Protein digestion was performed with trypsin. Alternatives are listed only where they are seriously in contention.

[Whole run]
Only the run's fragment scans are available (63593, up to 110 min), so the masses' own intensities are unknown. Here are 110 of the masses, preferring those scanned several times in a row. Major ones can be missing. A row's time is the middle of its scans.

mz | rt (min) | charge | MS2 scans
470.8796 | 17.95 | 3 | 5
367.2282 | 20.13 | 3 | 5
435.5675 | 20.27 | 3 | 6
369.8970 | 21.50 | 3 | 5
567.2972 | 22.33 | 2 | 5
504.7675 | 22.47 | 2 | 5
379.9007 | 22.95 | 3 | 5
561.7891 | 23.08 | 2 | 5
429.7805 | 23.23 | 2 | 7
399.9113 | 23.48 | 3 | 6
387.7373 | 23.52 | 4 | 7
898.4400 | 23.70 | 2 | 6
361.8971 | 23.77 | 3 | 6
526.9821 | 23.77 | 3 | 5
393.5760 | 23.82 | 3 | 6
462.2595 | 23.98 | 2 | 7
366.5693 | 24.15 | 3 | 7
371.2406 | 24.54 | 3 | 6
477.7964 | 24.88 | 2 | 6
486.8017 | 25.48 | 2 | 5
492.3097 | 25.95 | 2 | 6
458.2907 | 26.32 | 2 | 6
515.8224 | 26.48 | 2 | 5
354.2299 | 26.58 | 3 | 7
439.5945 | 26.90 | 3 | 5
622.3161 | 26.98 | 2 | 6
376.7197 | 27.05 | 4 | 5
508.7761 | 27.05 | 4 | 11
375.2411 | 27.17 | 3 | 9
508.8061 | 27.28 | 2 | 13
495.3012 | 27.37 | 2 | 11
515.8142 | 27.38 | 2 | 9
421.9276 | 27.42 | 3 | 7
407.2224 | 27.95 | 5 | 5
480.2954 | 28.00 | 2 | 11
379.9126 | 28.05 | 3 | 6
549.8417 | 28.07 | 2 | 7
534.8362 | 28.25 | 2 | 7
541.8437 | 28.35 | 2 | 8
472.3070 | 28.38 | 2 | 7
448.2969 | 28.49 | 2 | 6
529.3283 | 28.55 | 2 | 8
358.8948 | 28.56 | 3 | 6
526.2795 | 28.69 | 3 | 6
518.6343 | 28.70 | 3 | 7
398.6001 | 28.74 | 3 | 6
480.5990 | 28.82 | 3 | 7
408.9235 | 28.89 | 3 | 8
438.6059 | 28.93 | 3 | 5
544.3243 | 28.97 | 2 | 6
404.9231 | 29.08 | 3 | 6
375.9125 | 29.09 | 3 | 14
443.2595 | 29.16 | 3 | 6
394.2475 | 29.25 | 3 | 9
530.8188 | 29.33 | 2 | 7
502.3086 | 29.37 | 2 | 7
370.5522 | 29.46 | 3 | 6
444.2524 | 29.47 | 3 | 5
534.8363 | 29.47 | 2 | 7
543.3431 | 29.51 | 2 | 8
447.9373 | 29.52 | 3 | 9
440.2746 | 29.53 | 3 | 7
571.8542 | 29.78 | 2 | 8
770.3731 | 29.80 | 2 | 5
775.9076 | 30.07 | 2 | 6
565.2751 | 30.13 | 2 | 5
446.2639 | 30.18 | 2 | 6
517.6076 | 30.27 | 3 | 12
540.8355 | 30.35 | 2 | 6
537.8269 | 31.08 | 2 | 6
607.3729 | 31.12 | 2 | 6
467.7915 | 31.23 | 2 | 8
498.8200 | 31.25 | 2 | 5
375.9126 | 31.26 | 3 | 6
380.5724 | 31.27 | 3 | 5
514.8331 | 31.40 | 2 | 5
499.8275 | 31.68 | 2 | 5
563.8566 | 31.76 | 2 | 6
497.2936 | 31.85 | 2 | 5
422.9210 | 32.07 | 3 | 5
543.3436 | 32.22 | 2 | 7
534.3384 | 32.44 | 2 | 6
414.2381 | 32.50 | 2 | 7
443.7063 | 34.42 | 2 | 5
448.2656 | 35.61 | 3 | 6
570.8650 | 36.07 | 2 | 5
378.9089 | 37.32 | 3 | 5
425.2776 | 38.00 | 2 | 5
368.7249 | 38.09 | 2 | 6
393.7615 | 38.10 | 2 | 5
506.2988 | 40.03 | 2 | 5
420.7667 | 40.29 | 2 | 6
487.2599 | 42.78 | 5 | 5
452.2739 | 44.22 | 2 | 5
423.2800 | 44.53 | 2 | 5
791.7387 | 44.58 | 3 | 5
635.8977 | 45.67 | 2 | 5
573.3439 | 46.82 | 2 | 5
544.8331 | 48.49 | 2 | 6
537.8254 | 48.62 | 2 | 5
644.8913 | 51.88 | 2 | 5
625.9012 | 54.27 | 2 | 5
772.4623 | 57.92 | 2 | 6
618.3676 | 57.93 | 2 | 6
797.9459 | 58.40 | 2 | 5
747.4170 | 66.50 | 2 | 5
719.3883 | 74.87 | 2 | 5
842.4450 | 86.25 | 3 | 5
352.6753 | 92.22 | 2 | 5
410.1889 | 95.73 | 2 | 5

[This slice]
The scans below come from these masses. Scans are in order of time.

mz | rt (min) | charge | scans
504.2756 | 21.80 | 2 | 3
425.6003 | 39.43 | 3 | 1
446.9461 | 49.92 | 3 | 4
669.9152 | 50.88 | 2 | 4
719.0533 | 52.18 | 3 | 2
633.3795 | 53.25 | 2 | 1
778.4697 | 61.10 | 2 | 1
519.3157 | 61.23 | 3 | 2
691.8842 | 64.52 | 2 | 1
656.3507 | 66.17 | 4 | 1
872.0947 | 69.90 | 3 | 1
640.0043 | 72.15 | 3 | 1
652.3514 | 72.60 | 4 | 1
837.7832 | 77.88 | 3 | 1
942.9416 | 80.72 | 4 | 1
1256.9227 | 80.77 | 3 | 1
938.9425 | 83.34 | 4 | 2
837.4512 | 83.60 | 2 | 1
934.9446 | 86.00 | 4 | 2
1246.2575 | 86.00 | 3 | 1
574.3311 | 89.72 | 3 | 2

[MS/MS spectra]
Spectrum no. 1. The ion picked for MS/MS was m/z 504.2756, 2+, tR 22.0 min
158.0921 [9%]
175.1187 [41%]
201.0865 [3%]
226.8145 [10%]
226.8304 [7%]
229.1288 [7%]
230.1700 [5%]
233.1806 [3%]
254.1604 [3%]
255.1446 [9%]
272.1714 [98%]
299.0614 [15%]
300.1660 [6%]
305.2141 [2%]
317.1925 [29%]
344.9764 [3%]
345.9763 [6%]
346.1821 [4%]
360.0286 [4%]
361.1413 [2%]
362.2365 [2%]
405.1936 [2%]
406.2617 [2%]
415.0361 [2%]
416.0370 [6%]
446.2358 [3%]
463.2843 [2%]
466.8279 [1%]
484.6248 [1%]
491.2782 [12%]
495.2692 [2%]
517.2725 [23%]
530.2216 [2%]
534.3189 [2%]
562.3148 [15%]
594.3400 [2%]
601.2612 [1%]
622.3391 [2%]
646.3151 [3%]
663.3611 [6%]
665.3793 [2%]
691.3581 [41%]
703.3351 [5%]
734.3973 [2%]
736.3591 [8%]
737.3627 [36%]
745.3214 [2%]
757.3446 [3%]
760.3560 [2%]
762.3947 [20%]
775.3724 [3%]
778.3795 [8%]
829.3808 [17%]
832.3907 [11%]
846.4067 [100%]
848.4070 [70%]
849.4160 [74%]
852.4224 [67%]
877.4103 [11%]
Peaks accounted for: 175.1187: y1 +R; 317.1925: y3 +AA; 446.2358: y4 +E; 517.2725: y5 +A; 646.3151: y6 +E; 362.2365: b1 +(tmtpro)-G; 491.2782: b2 +E; 562.3148: b3 +A; 691.3581: b4 +E; 762.3947: b5 +A; 158.0921: y1-NH3; 229.1288: y2-NH3; 300.1660: y3-NH3; 463.2843: a2; 534.3189: a3; 663.3611: a4; 734.3973: a5; 495.2692: precursor-H2O++; 305.2141: cleaved tag
Possible sequences:
  (tmtpro)-GEAEAAR - near certain, 99%

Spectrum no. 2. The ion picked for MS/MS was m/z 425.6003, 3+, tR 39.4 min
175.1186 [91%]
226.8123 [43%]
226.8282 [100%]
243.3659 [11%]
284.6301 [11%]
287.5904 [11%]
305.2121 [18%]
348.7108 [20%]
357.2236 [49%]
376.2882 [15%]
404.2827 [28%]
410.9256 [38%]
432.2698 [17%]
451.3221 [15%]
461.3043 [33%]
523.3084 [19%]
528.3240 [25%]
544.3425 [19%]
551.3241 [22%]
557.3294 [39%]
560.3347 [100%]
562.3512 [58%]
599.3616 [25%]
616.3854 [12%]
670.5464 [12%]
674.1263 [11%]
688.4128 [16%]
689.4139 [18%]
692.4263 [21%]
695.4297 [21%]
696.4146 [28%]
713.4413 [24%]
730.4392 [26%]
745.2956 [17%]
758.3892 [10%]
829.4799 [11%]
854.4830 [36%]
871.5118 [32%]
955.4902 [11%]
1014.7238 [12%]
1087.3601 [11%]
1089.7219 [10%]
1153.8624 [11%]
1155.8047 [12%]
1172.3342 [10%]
Peaks accounted for: 175.1186: y1 +R; 432.2698: y3 +TR; 616.3854: y5 +AI; 713.4413: y6 +P; 357.2236: y6++; 871.5118: y8 +GT; 404.2827: b1 +(tmtpro)-V; 461.3043: b2 +G; 562.3512: b3 +T; 730.4392: b5 +PA; 528.3240: y4-NH3; 599.3616: y5-NH3; 695.4297: y6-H2O; 696.4146: y6-NH3; 348.7108: y6-NH3++; 854.4830: y8-NH3; 544.3425: b3-H2O; 376.2882: a1; 305.2121: cleaved tag
Possible sequences:
  (tmtpro)-VGTPAITRR - near certain, 99%

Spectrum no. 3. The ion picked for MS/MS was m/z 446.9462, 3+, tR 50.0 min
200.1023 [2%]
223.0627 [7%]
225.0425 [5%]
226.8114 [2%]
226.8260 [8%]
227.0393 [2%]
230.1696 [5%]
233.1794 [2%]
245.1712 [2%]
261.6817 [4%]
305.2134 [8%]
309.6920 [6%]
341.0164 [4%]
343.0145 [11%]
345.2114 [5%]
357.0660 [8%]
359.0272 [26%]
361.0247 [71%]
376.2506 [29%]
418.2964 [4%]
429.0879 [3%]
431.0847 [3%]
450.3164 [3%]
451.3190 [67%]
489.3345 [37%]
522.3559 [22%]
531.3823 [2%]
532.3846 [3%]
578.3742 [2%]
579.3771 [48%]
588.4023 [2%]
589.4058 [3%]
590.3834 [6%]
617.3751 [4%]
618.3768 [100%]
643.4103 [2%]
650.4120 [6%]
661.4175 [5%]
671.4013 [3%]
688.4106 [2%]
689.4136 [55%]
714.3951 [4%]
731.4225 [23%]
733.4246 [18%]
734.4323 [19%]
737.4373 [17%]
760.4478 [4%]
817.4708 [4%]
Peaks accounted for: 451.3190: y1 +K(tmtpro); 522.3559: y2 +A; 261.6817: y2++; 579.3771: y3 +G; 650.4120: y4 +A; 376.2506: b1 +(tmtpro)-A; 489.3345: b2 +L; 618.3768: b3 +E; 689.4136: b4 +A; 760.4478: b5 +A; 817.4708: b6 +G; 671.4013: b4-H2O; 590.3834: a3; 661.4175: a4; 200.1023: AAG internal; 305.2134: cleaved tag
Possible sequences:
  (tmtpro)-ALEAAGAK(tmtpro) - near certain, 99%

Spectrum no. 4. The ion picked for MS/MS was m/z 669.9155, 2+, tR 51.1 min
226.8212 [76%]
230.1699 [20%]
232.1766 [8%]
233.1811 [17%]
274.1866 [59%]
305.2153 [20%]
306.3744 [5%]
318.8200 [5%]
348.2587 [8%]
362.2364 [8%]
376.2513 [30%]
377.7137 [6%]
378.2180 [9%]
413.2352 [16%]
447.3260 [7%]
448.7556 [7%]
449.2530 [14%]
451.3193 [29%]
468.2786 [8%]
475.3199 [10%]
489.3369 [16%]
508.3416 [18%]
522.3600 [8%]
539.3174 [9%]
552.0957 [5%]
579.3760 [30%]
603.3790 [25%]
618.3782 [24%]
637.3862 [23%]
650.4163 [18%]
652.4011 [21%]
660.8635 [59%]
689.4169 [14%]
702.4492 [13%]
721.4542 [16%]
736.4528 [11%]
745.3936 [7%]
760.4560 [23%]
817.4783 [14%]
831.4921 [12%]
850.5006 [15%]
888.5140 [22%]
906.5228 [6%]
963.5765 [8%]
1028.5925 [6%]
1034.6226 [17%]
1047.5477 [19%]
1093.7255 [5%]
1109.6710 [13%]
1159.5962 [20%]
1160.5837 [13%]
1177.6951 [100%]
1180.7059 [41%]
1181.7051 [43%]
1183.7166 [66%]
Same neutral mass as scan 3, at another charge. Recurring here: that scan's b3, b4, b5, b6, y1, y2, y3 and y4.
Peaks accounted for: 451.3193: y1 +K(tmtpro); 522.3600: y2 +A; 579.3760: y3 +G; 650.4163: y4 +A; 721.4542: y5 +A; 850.5006: y6 +E; 963.5765: y7 +L; 376.2513: b1 +(tmtpro)-A; 489.3369: b2 +L; 618.3782: b3 +E; 689.4169: b4 +A; 760.4560: b5 +A; 817.4783: b6 +G; 888.5140: b7 +A; 348.2587: a1; 305.2153: cleaved tag
Possible sequences:
  (tmtpro)-ALEAAGAK(tmtpro) - near certain, 99%

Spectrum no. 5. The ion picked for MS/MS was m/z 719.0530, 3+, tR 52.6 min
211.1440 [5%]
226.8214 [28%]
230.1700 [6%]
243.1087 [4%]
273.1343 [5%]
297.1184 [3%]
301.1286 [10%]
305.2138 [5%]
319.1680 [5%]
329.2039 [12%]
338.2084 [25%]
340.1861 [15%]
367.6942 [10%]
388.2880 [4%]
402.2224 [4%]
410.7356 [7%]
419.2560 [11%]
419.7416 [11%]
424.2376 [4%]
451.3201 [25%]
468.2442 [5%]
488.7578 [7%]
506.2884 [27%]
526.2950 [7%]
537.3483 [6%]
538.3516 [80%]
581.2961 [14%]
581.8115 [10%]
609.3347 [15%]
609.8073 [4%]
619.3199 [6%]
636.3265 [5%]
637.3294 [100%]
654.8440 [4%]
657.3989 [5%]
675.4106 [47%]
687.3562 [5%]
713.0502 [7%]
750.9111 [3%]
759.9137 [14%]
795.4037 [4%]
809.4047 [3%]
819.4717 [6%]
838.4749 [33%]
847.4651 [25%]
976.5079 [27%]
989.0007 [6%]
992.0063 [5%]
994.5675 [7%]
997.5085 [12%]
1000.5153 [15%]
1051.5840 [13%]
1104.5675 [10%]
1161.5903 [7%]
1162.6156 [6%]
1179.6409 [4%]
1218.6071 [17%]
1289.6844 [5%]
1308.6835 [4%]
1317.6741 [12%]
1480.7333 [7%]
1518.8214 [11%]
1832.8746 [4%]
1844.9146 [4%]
Peaks accounted for: 451.3201: y1 +K(tmtpro); 538.3516: y2 +S; 675.4106: y3 +H; 338.2084: y3++; 838.4749: y4 +Y; 419.7416: y4++; 994.5675: y6 +GV; 1051.5840: y7 +G; 526.2950: y7++; 1179.6409: y8 +Q; 1308.6835: y9 +E; 654.8440: y9++; 1518.8214: y11 +PL; 759.9137: y11++; 419.2560: b1 +(tmtpro)-N; 506.2884: b2 +S; 637.3294: b3 +M; 847.4651: b5 +PL; 976.5079: b6 +E; 1104.5675: b7 +Q; 1161.5903: b8 +G; 1218.6071: b9 +G; 1317.6741: b10 +V; 1480.7333: b11 +Y; 809.4047: b12++ +H; 657.3989: y3-H2O; 329.2039: y3-H2O++; 410.7356: y4-H2O++; 1162.6156: y8-NH3; 581.8115: y8-NH3++; 750.9111: y11-H2O++; 619.3199: b3-H2O; 609.3347: a3; 819.4717: a5; 1289.6844: a10; 713.0502: precursor-H2O+++; 211.1440: PL internal; 243.1087: QGG internal; 273.1343: YH-CO internal; 301.1286: YH internal; 340.1861: PLE internal; 468.2442: PLEQ internal; 305.2138: cleaved tag
Possible sequences:
  (tmtpro)-NSMPLEQGGVYHSK(tmtpro) - near certain, 99%

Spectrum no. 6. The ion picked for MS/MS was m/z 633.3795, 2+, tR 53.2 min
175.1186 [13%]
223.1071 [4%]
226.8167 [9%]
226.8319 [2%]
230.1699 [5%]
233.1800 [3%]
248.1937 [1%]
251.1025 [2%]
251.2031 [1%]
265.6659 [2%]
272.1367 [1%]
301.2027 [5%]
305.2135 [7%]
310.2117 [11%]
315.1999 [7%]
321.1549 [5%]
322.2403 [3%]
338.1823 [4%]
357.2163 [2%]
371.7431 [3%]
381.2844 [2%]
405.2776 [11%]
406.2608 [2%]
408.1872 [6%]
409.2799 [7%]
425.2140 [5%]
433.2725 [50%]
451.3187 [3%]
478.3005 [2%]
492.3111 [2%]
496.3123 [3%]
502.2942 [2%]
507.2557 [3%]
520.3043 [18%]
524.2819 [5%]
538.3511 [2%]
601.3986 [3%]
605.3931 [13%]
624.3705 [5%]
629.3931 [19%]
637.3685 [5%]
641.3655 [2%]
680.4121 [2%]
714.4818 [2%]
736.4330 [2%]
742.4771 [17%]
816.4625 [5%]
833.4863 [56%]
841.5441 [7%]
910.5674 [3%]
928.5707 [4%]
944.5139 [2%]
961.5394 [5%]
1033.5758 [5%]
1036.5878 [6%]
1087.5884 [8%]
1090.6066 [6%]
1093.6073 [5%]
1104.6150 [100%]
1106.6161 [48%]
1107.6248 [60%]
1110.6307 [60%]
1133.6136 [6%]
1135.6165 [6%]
Peaks accounted for: 175.1186: y1 +R; 338.1823: y2 +Y; 425.2140: y3 +S; 524.2819: y4 +V; 637.3685: y5 +I; 736.4330: y6 +V; 833.4863: y7 +P; 433.2725: b1 +(tmtpro)-Q; 629.3931: b3 +PV; 742.4771: b4 +I; 841.5441: b5 +V; 928.5707: b6 +S; 321.1549: y2-NH3; 408.1872: y3-NH3; 507.2557: y4-NH3; 816.4625: y7-NH3; 910.5674: b6-H2O; 405.2776: a1; 601.3986: a3; 714.4818: a4; 624.3705: precursor-H2O++; 310.2117: PVI internal; 409.2799: PVIV internal; 496.3123: PVIVS internal; 305.2135: cleaved tag
Possible sequences:
  (tmtpro)-QPVIVSYR - near certain, 99%

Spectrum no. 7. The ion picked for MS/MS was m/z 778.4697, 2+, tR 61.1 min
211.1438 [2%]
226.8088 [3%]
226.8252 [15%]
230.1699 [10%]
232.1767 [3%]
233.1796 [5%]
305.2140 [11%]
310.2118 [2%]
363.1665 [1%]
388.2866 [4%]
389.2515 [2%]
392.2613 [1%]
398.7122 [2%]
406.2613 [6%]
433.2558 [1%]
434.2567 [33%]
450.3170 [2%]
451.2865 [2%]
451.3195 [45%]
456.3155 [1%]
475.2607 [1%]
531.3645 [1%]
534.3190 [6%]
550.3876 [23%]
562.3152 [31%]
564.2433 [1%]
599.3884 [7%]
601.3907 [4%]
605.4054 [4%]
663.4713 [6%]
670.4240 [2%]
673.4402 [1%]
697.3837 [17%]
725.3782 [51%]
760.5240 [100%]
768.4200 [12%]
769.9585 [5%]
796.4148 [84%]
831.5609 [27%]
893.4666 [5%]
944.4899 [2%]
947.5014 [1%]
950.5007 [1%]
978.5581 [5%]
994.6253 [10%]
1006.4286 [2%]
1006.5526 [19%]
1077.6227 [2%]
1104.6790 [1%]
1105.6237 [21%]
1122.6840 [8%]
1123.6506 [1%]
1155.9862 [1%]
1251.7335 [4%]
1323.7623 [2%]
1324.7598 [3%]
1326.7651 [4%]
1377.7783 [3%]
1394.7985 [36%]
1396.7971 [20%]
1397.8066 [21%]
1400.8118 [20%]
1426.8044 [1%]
Peaks accounted for: 451.3195: y1 +K(tmtpro); 550.3876: y2 +V; 663.4713: y3 +L; 760.5240: y4 +P; 831.5609: y5 +A; 994.6253: y6 +Y; 1122.6840: y7 +Q; 434.2567: b1 +(tmtpro)-E; 562.3152: b2 +Q; 725.3782: b3 +Y; 796.4148: b4 +A; 893.4666: b5 +P; 1006.5526: b6 +L; 1105.6237: b7 +V; 406.2613: a1; 534.3190: a2; 697.3837: a3; 768.4200: a4; 978.5581: a6; 1077.6227: a7; 769.9585: precursor-NH3++; 211.1438: PL internal; 310.2118: PLV internal; 363.1665: QYA internal; 305.2140: cleaved tag
Possible sequences:
  (tmtpro)-EQYAPLVK(tmtpro) - near certain, 99%

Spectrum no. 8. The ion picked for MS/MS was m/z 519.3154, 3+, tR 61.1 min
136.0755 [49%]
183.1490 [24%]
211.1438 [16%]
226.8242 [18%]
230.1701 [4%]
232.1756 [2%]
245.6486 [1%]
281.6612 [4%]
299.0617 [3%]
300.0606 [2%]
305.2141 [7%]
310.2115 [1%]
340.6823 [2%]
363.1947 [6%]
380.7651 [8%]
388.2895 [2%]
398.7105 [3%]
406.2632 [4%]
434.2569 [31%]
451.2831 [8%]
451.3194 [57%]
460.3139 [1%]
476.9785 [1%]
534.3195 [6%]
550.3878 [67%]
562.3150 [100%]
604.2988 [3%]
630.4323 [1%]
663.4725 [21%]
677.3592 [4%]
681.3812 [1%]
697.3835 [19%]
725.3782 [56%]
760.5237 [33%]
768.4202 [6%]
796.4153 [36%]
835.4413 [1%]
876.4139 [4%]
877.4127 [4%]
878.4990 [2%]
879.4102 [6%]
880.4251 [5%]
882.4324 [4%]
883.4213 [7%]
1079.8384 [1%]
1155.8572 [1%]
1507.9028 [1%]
The same neutral mass as scan 7, in a different charge state and at about the same time. Recurring here: that scan's b1, b2, b3, b4, y1, y2, y3 and y4.
Peaks accounted for: 451.3194: y1 +K(tmtpro); 550.3878: y2 +V; 663.4725: y3 +L; 760.5237: y4 +P; 380.7651: y4++; 434.2569: b1 +(tmtpro)-E; 562.3150: b2 +Q; 725.3782: b3 +Y; 796.4153: b4 +A; 406.2632: a1; 534.3195: a2; 697.3835: a3; 768.4202: a4; 183.1490: PL-CO internal; 211.1438: PL internal; 310.2115: PLV internal; 136.0755: Y immonium; 305.2141: cleaved tag
Possible sequences:
  (tmtpro)-EQYAPLVK(tmtpro) - near certain, 99%

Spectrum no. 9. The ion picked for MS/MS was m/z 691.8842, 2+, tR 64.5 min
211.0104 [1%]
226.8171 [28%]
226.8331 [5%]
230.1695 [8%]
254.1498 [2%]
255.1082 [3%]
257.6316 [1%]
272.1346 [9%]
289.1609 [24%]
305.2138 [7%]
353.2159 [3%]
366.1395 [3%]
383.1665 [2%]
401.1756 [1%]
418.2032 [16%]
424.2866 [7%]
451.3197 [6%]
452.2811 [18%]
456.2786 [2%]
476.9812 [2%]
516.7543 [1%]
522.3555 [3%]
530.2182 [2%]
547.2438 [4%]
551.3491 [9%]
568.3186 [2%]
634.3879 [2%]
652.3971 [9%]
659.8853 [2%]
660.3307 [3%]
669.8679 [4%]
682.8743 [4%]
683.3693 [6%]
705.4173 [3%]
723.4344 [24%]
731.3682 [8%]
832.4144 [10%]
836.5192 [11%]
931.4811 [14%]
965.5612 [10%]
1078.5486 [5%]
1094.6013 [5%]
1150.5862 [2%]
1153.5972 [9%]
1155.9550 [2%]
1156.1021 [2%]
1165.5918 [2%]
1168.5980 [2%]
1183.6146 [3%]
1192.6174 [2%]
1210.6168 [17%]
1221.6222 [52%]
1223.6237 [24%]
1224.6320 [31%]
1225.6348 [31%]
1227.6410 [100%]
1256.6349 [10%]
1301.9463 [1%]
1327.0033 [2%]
Peaks accounted for: 289.1609: y2 +NR; 418.2032: y3 +E; 547.2438: y4 +E; 660.3307: y5 +I; 731.3682: y6 +A; 832.4144: y7 +T; 931.4811: y8 +V; 452.2811: b1 +(tmtpro)-F; 551.3491: b2 +V; 652.3971: b3 +T; 723.4344: b4 +A; 836.5192: b5 +I; 965.5612: b6 +E; 1094.6013: b7 +E; 272.1346: y2-NH3; 401.1756: y3-NH3; 530.2182: y4-NH3; 634.3879: b3-H2O; 705.4173: b4-H2O; 424.2866: a1; 682.8743: precursor-H2O++; 683.3693: precursor-NH3++; 305.2138: cleaved tag
Possible sequences:
  (tmtpro)-FVTAIEENR - near certain, 99%

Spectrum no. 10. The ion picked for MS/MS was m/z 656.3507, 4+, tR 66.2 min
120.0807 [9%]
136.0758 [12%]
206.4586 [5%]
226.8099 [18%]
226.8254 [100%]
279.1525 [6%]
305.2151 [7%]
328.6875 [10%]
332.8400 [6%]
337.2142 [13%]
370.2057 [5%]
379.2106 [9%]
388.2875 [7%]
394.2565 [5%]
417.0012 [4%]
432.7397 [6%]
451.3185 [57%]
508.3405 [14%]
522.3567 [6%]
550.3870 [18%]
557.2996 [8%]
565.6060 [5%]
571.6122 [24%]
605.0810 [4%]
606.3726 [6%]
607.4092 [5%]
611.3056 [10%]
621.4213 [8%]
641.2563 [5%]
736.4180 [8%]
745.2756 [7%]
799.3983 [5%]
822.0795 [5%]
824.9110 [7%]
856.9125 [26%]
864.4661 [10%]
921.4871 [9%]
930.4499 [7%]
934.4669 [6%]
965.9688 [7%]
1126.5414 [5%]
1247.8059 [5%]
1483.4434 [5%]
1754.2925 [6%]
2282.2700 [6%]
Peaks accounted for: 451.3185: y1 +K(tmtpro); 550.3870: y2 +V; 621.4213: y3 +A; 557.2996: b2 +(tmtpro)-DH; 279.1525: b2++; 328.6875: b3++ +V; 379.2106: b4++ +T; 799.3983: b12++; 856.9125: b13++ +D; 571.6122: b13+++; 930.4499: b14++ +F; 965.9688: b15++ +A; 370.2057: b4-H2O++; 120.0807: F immonium; 305.2151: cleaved tag
Possible sequences:
  (tmtpro)-DHVTLGEM(ox)HSGLDFAAAVK(tmtpro) - near certain, 99%

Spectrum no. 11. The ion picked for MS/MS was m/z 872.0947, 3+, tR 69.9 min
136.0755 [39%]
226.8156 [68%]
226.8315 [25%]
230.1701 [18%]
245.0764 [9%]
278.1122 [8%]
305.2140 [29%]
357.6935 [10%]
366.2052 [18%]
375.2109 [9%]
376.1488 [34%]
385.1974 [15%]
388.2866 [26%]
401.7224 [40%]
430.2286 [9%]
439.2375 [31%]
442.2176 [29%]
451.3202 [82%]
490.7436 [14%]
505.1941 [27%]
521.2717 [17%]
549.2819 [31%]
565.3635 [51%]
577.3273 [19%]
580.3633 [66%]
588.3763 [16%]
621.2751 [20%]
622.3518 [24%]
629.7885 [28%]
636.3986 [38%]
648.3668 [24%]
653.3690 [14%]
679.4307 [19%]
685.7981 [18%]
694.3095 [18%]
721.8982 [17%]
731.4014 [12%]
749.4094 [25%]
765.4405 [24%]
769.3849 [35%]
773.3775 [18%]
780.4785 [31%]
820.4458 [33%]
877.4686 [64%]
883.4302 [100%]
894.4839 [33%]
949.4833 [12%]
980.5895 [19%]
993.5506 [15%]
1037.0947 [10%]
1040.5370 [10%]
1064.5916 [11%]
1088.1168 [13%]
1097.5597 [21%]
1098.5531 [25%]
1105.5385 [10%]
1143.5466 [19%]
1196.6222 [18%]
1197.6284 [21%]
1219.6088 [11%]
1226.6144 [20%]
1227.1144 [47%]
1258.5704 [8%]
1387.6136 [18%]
Peaks accounted for: none made
Possible sequences: unidentified

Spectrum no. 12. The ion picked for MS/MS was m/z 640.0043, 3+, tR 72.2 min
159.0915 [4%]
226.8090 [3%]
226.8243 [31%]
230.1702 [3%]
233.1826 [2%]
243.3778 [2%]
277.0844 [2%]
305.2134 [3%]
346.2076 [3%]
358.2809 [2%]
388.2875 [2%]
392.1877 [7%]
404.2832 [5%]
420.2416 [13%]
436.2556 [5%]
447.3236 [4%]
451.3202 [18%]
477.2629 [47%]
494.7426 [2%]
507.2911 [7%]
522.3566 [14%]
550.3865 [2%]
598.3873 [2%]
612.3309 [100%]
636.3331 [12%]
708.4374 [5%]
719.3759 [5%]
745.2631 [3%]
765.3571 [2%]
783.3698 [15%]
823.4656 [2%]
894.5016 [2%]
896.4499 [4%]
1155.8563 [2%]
Peaks accounted for: 451.3202: y1 +K(tmtpro); 522.3566: y2 +A; 708.4374: y3 +W; 823.4656: y4 +D; 894.5016: y5 +A; 436.2556: b1 +(tmtpro)-M; 507.2911: b2 +A; 636.3331: b3 +E; 783.3698: b4 +M(ox); 896.4499: b5 +I; 346.2076: y3-NH3++; 719.3759: b4-CH4SO; 765.3571: b4-H2O; 159.0915: W immonium; 305.2134: cleaved tag
Possible sequences:
  (tmtpro)-MAEM(ox)IQADWAK(tmtpro) - near certain, 99%

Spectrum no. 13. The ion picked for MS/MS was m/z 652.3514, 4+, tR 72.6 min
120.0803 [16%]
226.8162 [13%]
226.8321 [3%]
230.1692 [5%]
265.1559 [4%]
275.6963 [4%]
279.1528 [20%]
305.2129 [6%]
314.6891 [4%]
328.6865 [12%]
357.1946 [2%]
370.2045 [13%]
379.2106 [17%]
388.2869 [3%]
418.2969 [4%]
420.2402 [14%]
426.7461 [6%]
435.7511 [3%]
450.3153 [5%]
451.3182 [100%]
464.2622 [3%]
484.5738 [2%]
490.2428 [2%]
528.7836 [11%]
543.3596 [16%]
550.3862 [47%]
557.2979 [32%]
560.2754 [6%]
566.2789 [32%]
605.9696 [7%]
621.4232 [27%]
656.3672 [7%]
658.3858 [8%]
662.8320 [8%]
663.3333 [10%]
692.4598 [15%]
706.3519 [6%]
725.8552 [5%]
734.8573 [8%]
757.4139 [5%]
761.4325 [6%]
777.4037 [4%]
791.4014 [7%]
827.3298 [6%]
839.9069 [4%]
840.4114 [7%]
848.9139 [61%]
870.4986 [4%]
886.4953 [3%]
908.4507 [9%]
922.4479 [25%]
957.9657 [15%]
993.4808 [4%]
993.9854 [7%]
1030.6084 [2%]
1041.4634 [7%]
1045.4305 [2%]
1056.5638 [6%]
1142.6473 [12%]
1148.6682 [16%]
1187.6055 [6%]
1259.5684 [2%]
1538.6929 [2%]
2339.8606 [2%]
Relative to scan 10, this peptide measures about 16.00 Da lighter. The peaks in common include that scan's b2, b2++, b3++, b4++, y1, y2 and y3. Shifted by that mass, divided by the ion's charge: that scan's b12++ to 791.4014, b13++ to 848.9139, b13+++ to 566.2789, b14++ to 922.4479, b15++ to 957.9657.
Peaks accounted for: 451.3182: y1 +K(tmtpro); 550.3862: y2 +V; 275.6963: y2++; 621.4232: y3 +A; 692.4598: y4 +A; 420.2402: b1 +(tmtpro)-D; 557.2979: b2 +H; 279.1528: b2++; 656.3672: b3 +V; 328.6865: b3++; 757.4139: b4 +T; 379.2106: b4++; 870.4986: b5 +L; 435.7511: b5++; 464.2622: b6++ +G; 1056.5638: b7 +E; 528.7836: b7++; 1187.6055: b8 +M; 662.8320: b9++ +H; 706.3519: b10++ +S; 734.8573: b11++ +G; 490.2428: b11+++; 791.4014: b12++ +L; 848.9139: b13++ +D; 566.2789: b13+++; 922.4479: b14++ +F; 957.9657: b15++ +A; 993.4808: b16++ +A; 370.2045: b4-H2O++; 426.7461: b5-H2O++; 725.8552: b11-H2O++; 839.9069: b13-H2O++; 120.0803: F immonium; 305.2129: cleaved tag; 663.3333: b9++ isotope; 840.4114: b13-H2O++ isotope; 993.9854: b16++ isotope
Possible sequences:
  (tmtpro)-DHVTLGEMHSGLDFAAAVK(tmtpro) - near certain, 99%
Likely co-fragmented peptide: (tmtpro)-ILDDGVLVR/2 at m/z 652.40, with 543.3596: y5; 658.3858: y6; 761.4325: b4; 886.4953: y8; 1030.6084: b7

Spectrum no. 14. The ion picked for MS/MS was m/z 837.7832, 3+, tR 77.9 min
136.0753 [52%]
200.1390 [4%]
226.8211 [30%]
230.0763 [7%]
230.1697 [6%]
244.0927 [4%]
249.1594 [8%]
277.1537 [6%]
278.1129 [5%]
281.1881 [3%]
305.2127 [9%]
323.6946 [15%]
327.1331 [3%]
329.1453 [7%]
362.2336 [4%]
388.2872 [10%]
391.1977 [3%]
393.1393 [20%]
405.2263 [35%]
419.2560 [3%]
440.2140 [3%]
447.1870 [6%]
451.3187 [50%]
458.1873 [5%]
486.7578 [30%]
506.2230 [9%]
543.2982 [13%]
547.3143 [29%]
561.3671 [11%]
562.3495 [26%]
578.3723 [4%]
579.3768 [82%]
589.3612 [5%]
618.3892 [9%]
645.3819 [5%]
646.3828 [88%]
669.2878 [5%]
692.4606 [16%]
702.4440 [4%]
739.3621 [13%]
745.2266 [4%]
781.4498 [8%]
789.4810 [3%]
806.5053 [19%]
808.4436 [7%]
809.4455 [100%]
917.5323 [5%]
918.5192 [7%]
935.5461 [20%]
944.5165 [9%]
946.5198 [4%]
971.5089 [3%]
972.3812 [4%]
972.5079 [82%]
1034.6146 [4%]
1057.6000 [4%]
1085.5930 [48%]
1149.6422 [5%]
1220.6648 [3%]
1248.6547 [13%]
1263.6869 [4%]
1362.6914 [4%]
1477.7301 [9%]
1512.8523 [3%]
Peaks accounted for: 451.3187: y1 +K(tmtpro); 579.3768: y2 +Q; 692.4606: y3 +I; 806.5053: y4 +N; 935.5461: y5 +E; 1034.6146: y6 +V; 1149.6422: y7 +D; 1263.6869: y8 +N; 362.2336: b1 +(tmtpro)-G; 419.2560: b2 +G; 547.3143: b3 +Q; 646.3828: b4 +V; 809.4455: b5 +Y; 972.5079: b6 +Y; 1085.5930: b7 +L; 1248.6547: b8 +Y; 1362.6914: b9 +N; 1477.7301: b10 +D; 561.3671: y2-H2O; 562.3495: y2-NH3; 789.4810: y4-NH3; 917.5323: y5-H2O; 918.5192: y5-NH3; 618.3892: a4; 781.4498: a5; 944.5165: a6; 1057.6000: a7; 1220.6648: a8; 230.0763: ND internal; 244.0927: EN internal; 249.1594: YL-CO internal; 277.1537: YL internal; 278.1129: YN internal; 327.1331: YY internal; 329.1453: NDV internal; 391.1977: QVY internal; 393.1393: YND internal; 440.2140: YYL internal; 458.1873: NDVE internal; 506.2230: LYND internal; 136.0753: Y immonium; 305.2127: cleaved tag
Possible sequences:
  (tmtpro)-GGQVYYLYNDVENIQK(tmtpro) - near certain, 99%

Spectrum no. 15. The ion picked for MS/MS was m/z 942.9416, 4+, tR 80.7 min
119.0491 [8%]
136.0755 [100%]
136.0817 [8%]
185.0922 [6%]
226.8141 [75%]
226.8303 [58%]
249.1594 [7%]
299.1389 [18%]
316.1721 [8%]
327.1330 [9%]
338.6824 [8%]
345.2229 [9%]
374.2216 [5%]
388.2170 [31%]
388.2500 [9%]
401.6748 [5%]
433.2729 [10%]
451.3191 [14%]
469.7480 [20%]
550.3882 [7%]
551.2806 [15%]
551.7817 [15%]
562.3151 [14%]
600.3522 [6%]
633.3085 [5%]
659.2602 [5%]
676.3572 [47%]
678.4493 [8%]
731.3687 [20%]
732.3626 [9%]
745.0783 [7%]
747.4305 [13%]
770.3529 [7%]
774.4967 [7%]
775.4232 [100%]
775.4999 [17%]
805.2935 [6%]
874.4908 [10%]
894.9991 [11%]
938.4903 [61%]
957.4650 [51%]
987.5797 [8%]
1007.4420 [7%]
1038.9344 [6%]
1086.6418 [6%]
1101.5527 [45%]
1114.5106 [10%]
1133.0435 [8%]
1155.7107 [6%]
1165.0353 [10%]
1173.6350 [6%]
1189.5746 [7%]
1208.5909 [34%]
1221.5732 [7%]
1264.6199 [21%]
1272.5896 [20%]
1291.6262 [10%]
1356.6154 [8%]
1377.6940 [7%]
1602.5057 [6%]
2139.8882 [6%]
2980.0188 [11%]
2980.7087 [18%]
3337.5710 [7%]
Peaks accounted for: 345.2229: y3 +GIR; 731.3687: y7; 957.4650: y9 +PE; 1272.5896: y12 +PAM(ox); 1038.9344: y18++; 433.2729: b1 +(tmtpro)-Q; 562.3151: b2 +E; 676.3572: b3 +N; 775.4232: b4 +V; 938.4903: b5 +Y; 1101.5527: b6 +Y; 1264.6199: b7 +Y; 1377.6940: b8 +I; 1208.5909: y12-CH4SO; 747.4305: a4; 299.1389: YY-CO internal; 327.1330: YY internal; 136.0755: Y immonium
Possible sequences:
  (tmtpro)-QENVYYYITTLNENYHM(ox)PAM(ox)PEGAEEGIR - very likely, 90%

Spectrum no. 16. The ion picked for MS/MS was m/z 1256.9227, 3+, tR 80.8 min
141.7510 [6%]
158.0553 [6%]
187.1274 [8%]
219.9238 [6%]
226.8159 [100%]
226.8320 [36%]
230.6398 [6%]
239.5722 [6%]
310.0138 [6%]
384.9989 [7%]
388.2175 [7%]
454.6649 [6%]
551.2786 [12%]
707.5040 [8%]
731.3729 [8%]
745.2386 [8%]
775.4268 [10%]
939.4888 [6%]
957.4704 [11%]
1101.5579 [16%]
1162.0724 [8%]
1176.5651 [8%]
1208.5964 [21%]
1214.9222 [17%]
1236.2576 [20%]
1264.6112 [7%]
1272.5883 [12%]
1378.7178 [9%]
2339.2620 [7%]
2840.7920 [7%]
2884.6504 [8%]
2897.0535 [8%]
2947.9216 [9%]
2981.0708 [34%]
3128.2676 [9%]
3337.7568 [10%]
The same neutral mass as scan 15, at another charge and at about the same time. The peaks in common include scan 15's b4, b6, b7, y7, y9 and y12.
Peaks accounted for: 731.3729: y7; 957.4704: y9 +PE; 1272.5883: y12 +PAM(ox); 775.4268: b4; 1101.5579: b6 +YY; 1264.6112: b7 +Y; 1208.5964: y12-CH4SO
Possible sequences:
  (tmtpro)-QENVYYYITTLNENYHM(ox)PAM(ox)PEGAEEGIR - toss-up, 60%

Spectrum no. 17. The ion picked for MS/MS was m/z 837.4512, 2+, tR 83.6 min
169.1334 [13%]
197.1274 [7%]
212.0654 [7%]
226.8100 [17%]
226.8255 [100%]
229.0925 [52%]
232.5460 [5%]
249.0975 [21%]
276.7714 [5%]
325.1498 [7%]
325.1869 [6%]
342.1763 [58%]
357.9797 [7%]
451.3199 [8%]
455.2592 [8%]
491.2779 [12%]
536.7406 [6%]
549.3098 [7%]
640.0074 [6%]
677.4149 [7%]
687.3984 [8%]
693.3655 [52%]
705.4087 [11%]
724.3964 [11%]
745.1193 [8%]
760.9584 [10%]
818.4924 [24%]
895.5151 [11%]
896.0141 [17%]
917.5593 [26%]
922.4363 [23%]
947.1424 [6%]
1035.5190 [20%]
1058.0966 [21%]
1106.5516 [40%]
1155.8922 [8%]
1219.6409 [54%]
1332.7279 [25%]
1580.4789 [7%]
Peaks accounted for: 549.3098: y4; 693.3655: y6 +GS; 922.4363: y8 +ND; 1035.5190: y9 +L; 1106.5516: y10 +A; 1219.6409: y11 +L; 1332.7279: y12 +I; 229.0925: b2 +NN; 342.1763: b3 +L; 455.2592: b4 +I; 212.0654: b2-NH3; 325.1498: b3-NH3
Possible sequences:
  NNLILALNDGSFNLR - near certain, 99%

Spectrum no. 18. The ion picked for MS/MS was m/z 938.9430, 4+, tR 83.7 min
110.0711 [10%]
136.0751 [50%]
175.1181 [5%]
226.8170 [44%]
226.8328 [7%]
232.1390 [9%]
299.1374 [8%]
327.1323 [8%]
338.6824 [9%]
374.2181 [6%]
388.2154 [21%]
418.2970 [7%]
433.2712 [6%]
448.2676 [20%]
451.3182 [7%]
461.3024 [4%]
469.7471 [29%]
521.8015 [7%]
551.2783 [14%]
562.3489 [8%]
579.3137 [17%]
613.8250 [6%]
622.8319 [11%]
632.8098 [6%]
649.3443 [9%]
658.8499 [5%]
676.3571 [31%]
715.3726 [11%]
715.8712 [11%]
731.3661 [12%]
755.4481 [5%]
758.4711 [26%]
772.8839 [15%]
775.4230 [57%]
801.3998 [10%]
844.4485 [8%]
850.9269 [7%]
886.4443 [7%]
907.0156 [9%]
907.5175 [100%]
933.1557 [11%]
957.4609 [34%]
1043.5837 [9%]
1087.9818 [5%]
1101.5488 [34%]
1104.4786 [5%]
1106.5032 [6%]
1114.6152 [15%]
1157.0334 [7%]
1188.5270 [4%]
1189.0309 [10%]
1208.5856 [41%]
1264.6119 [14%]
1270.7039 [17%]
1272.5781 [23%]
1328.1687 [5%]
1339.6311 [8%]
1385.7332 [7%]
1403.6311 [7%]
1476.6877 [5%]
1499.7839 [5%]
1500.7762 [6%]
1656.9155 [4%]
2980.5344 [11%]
Compared with scan 15, this peptide measures about 15.99 Da lighter. The peaks in common include that scan's b1, b3, b4, b6, b7, y7, y9 and y12.
Peaks accounted for: 175.1181: y1 +R; 731.3661: y7; 957.4609: y9 +PE; 1272.5781: y12 +PAM(ox); 1403.6311: y13 +M; 1188.5270: y21++; 433.2712: b1 +(tmtpro)-Q; 676.3571: b3 +EN; 775.4230: b4 +V; 1101.5488: b6 +YY; 1264.6119: b7 +Y; 1208.5856: y12-CH4SO; 1339.6311: y13-CH4SO; 1476.6877: y14-CH4SO; 110.0711: H immonium; 136.0751: Y immonium; 1189.0309: y21++ isotope
Possible sequences:
  (tmtpro)-QENVYYYITTLNENYHMPAM(ox)PEGAEEGIR - very likely, 90%
Likely co-fragmented peptide: (tmtpro)-GVTPVHFDSANDGVAAASEAVNLLR/3 at m/z 938.83, with 461.3024: b2; 562.3489: b3; 758.4711: b5; 1043.5837: y10; 1114.6152: y11; 1270.7039: y13; 1385.7332: y14; 1499.7839: y15

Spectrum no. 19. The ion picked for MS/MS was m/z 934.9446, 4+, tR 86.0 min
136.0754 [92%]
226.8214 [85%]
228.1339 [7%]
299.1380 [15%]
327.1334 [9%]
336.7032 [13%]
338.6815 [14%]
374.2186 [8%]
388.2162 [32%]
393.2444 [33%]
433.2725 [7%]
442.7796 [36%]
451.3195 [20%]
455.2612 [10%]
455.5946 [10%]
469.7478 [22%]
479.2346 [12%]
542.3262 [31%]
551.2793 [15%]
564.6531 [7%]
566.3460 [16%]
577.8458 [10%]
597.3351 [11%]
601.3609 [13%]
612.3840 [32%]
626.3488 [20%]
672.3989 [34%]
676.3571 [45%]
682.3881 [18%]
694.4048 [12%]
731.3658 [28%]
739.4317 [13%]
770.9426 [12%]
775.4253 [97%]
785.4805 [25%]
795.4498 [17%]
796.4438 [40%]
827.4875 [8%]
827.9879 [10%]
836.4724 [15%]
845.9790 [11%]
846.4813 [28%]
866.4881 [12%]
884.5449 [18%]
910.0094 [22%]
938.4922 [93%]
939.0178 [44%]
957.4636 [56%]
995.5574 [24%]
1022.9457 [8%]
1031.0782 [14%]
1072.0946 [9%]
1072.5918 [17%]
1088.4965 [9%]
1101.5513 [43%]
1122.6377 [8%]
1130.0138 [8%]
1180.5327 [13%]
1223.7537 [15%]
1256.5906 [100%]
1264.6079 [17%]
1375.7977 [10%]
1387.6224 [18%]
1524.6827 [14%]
Relative to scan 18, the neutral mass is about 15.99 Da lighter. Shared peaks include that scan's b1, b3, b4, b6, b7, y7 and y9. Moved by the same mass, divided by the ion's charge: scan 18's y12 to 1256.5906, y13 to 1387.6224, y21++ to 1180.5327.
Peaks accounted for: 731.3658: y7; 957.4636: y9 +PE; 479.2346: y9++; 1088.4965: y10 +M; 1256.5906: y12 +PA; 1387.6224: y13 +M; 1524.6827: y14 +H; 1022.9457: y18++; 1130.0138: y20++ +TL; 1180.5327: y21++ +T; 433.2725: b1 +(tmtpro)-Q; 676.3571: b3 +EN; 775.4253: b4 +V; 938.4922: b5 +Y; 1101.5513: b6 +Y; 1264.6079: b7 +Y; 228.1339: LN internal; 299.1380: YY-CO internal; 327.1334: YY internal; 136.0754: Y immonium
Possible sequences:
  (tmtpro)-QENVYYYITTLNENYHMPAMPEGAEEGIR - near certain, 99%

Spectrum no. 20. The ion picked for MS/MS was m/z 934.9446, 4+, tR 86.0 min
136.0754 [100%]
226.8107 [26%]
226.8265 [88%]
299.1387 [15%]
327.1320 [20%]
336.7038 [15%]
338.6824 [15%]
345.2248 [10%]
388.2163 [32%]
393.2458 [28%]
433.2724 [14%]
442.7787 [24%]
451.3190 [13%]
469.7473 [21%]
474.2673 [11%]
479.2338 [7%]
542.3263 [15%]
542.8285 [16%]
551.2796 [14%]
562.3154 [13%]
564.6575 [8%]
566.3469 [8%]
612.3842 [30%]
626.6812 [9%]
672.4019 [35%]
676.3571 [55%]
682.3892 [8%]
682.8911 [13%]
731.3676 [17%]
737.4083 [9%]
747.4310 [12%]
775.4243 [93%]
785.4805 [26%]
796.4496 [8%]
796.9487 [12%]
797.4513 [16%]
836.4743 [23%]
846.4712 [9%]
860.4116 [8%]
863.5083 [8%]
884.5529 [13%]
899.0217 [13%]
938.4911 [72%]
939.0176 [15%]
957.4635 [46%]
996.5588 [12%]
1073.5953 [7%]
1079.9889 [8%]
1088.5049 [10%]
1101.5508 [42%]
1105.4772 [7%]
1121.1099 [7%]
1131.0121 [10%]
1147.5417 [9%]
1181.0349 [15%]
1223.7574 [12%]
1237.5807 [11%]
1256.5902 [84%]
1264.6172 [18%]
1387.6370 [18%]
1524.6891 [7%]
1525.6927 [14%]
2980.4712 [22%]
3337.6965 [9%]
The same precursor as scan 19 and at about the same time. Shared peaks include scan 19's b7, y7, y9, y9++, y10, y12, y13 and y14.
Peaks accounted for: 345.2248: y3 +GIR; 474.2673: y4 +E; 731.3676: y7 +GAE; 860.4116: y8 +E; 957.4635: y9 +P; 479.2338: y9++; 1088.5049: y10 +M; 1256.5902: y12 +PA; 1387.6370: y13 +M; 1524.6891: y14 +H; 433.2724: b1 +(tmtpro)-Q; 562.3154: b2 +E; 676.3571: b3 +N; 775.4243: b4 +V; 938.4911: b5 +Y; 1101.5508: b6 +Y; 1264.6172: b7 +Y; 747.4310: a4; 299.1387: YY-CO internal; 327.1320: YY internal; 136.0754: Y immonium
Possible sequences:
  (tmtpro)-QENVYYYITTLNENYHMPAMPEGAEEGIR - near certain, 99%

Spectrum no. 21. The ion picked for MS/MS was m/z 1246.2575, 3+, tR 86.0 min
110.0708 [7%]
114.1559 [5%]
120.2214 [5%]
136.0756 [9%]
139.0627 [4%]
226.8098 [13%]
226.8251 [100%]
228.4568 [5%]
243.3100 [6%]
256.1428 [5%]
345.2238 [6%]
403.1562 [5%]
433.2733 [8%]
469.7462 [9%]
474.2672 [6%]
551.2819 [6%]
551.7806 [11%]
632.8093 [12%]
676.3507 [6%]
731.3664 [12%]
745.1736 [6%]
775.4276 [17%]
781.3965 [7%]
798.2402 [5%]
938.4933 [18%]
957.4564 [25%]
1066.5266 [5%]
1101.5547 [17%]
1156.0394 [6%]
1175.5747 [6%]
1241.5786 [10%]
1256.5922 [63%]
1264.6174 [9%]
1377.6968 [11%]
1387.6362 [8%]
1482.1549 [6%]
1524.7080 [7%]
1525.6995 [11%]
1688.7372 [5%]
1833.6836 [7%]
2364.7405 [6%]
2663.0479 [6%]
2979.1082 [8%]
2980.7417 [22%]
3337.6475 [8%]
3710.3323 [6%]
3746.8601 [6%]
Same neutral mass as scan 19, at another charge and at about the same time. Shared peaks include scan 19's b5, b6, b7, y7, y9, y12, y13 and y14.
Peaks accounted for: 345.2238: y3 +GIR; 474.2672: y4 +E; 731.3664: y7 +GAE; 957.4564: y9 +PE; 1256.5922: y12 +PAM; 1387.6362: y13 +M; 1524.7080: y14 +H; 433.2733: b1 +(tmtpro)-Q; 676.3507: b3 +EN; 775.4276: b4 +V; 938.4933: b5 +Y; 1101.5547: b6 +Y; 1264.6174: b7 +Y; 1377.6968: b8 +I; 1175.5747: b16++; 110.0708: H immonium; 136.0756: Y immonium; 1525.6995: y14 isotope
Possible sequences:
  (tmtpro)-QENVYYYITTLNENYHMPAMPEGAEEGIR - near certain, 99%

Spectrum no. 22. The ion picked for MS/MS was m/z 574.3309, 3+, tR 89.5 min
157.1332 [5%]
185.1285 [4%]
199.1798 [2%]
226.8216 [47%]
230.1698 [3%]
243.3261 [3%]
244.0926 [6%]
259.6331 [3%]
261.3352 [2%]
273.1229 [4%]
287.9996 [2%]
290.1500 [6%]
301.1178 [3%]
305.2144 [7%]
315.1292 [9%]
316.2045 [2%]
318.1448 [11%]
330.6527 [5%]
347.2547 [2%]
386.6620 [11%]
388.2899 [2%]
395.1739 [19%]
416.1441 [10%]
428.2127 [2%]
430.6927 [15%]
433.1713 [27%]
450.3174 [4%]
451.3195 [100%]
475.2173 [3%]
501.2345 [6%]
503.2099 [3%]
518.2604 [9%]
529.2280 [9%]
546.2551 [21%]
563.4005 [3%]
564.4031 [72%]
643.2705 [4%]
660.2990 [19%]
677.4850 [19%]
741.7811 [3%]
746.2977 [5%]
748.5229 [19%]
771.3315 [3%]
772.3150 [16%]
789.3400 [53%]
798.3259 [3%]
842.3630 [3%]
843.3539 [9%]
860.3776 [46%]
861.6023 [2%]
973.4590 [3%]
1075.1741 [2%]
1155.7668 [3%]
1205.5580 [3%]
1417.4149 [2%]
Peaks accounted for: 451.3195: y1 +K(tmtpro); 564.4031: y2 +I; 677.4850: y3 +L; 748.5229: y4 +A; 973.4590: b6; 305.2144: cleaved tag
Possible sequences:
  (tmtpro)-M(ox)SGYDVALIK(tmtpro) - very likely, 90%

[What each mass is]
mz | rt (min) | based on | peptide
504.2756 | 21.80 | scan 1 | (tmtpro)-GEAEAAR
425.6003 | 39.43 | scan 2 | (tmtpro)-VGTPAITRR
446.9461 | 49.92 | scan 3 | (tmtpro)-ALEAAGAK(tmtpro)
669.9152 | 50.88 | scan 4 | (tmtpro)-ALEAAGAK(tmtpro)
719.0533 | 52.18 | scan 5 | (tmtpro)-NSMPLEQGGVYHSK(tmtpro)
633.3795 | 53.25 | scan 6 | (tmtpro)-QPVIVSYR
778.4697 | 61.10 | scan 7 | (tmtpro)-EQYAPLVK(tmtpro)
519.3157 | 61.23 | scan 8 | (tmtpro)-EQYAPLVK(tmtpro)
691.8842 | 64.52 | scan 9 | (tmtpro)-FVTAIEENR
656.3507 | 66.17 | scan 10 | (tmtpro)-DHVTLGEM(ox)HSGLDFAAAVK(tmtpro)
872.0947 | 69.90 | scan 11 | unknown
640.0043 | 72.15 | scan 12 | (tmtpro)-MAEM(ox)IQADWAK(tmtpro)
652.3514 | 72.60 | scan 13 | (tmtpro)-DHVTLGEMHSGLDFAAAVK(tmtpro)
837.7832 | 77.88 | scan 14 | (tmtpro)-GGQVYYLYNDVENIQK(tmtpro)
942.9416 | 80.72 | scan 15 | (tmtpro)-QENVYYYITTLNENYHM(ox)PAM(ox)PEGAEEGIR
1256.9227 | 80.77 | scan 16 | (tmtpro)-QENVYYYITTLNENYHM(ox)PAM(ox)PEGAEEGIR (uncertain)
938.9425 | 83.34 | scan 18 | (tmtpro)-QENVYYYITTLNENYHMPAM(ox)PEGAEEGIR
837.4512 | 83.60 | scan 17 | NNLILALNDGSFNLR
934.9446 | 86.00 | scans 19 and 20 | (tmtpro)-QENVYYYITTLNENYHMPAMPEGAEEGIR
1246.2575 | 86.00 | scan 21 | (tmtpro)-QENVYYYITTLNENYHMPAMPEGAEEGIR
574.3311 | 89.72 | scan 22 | (tmtpro)-M(ox)SGYDVALIK(tmtpro)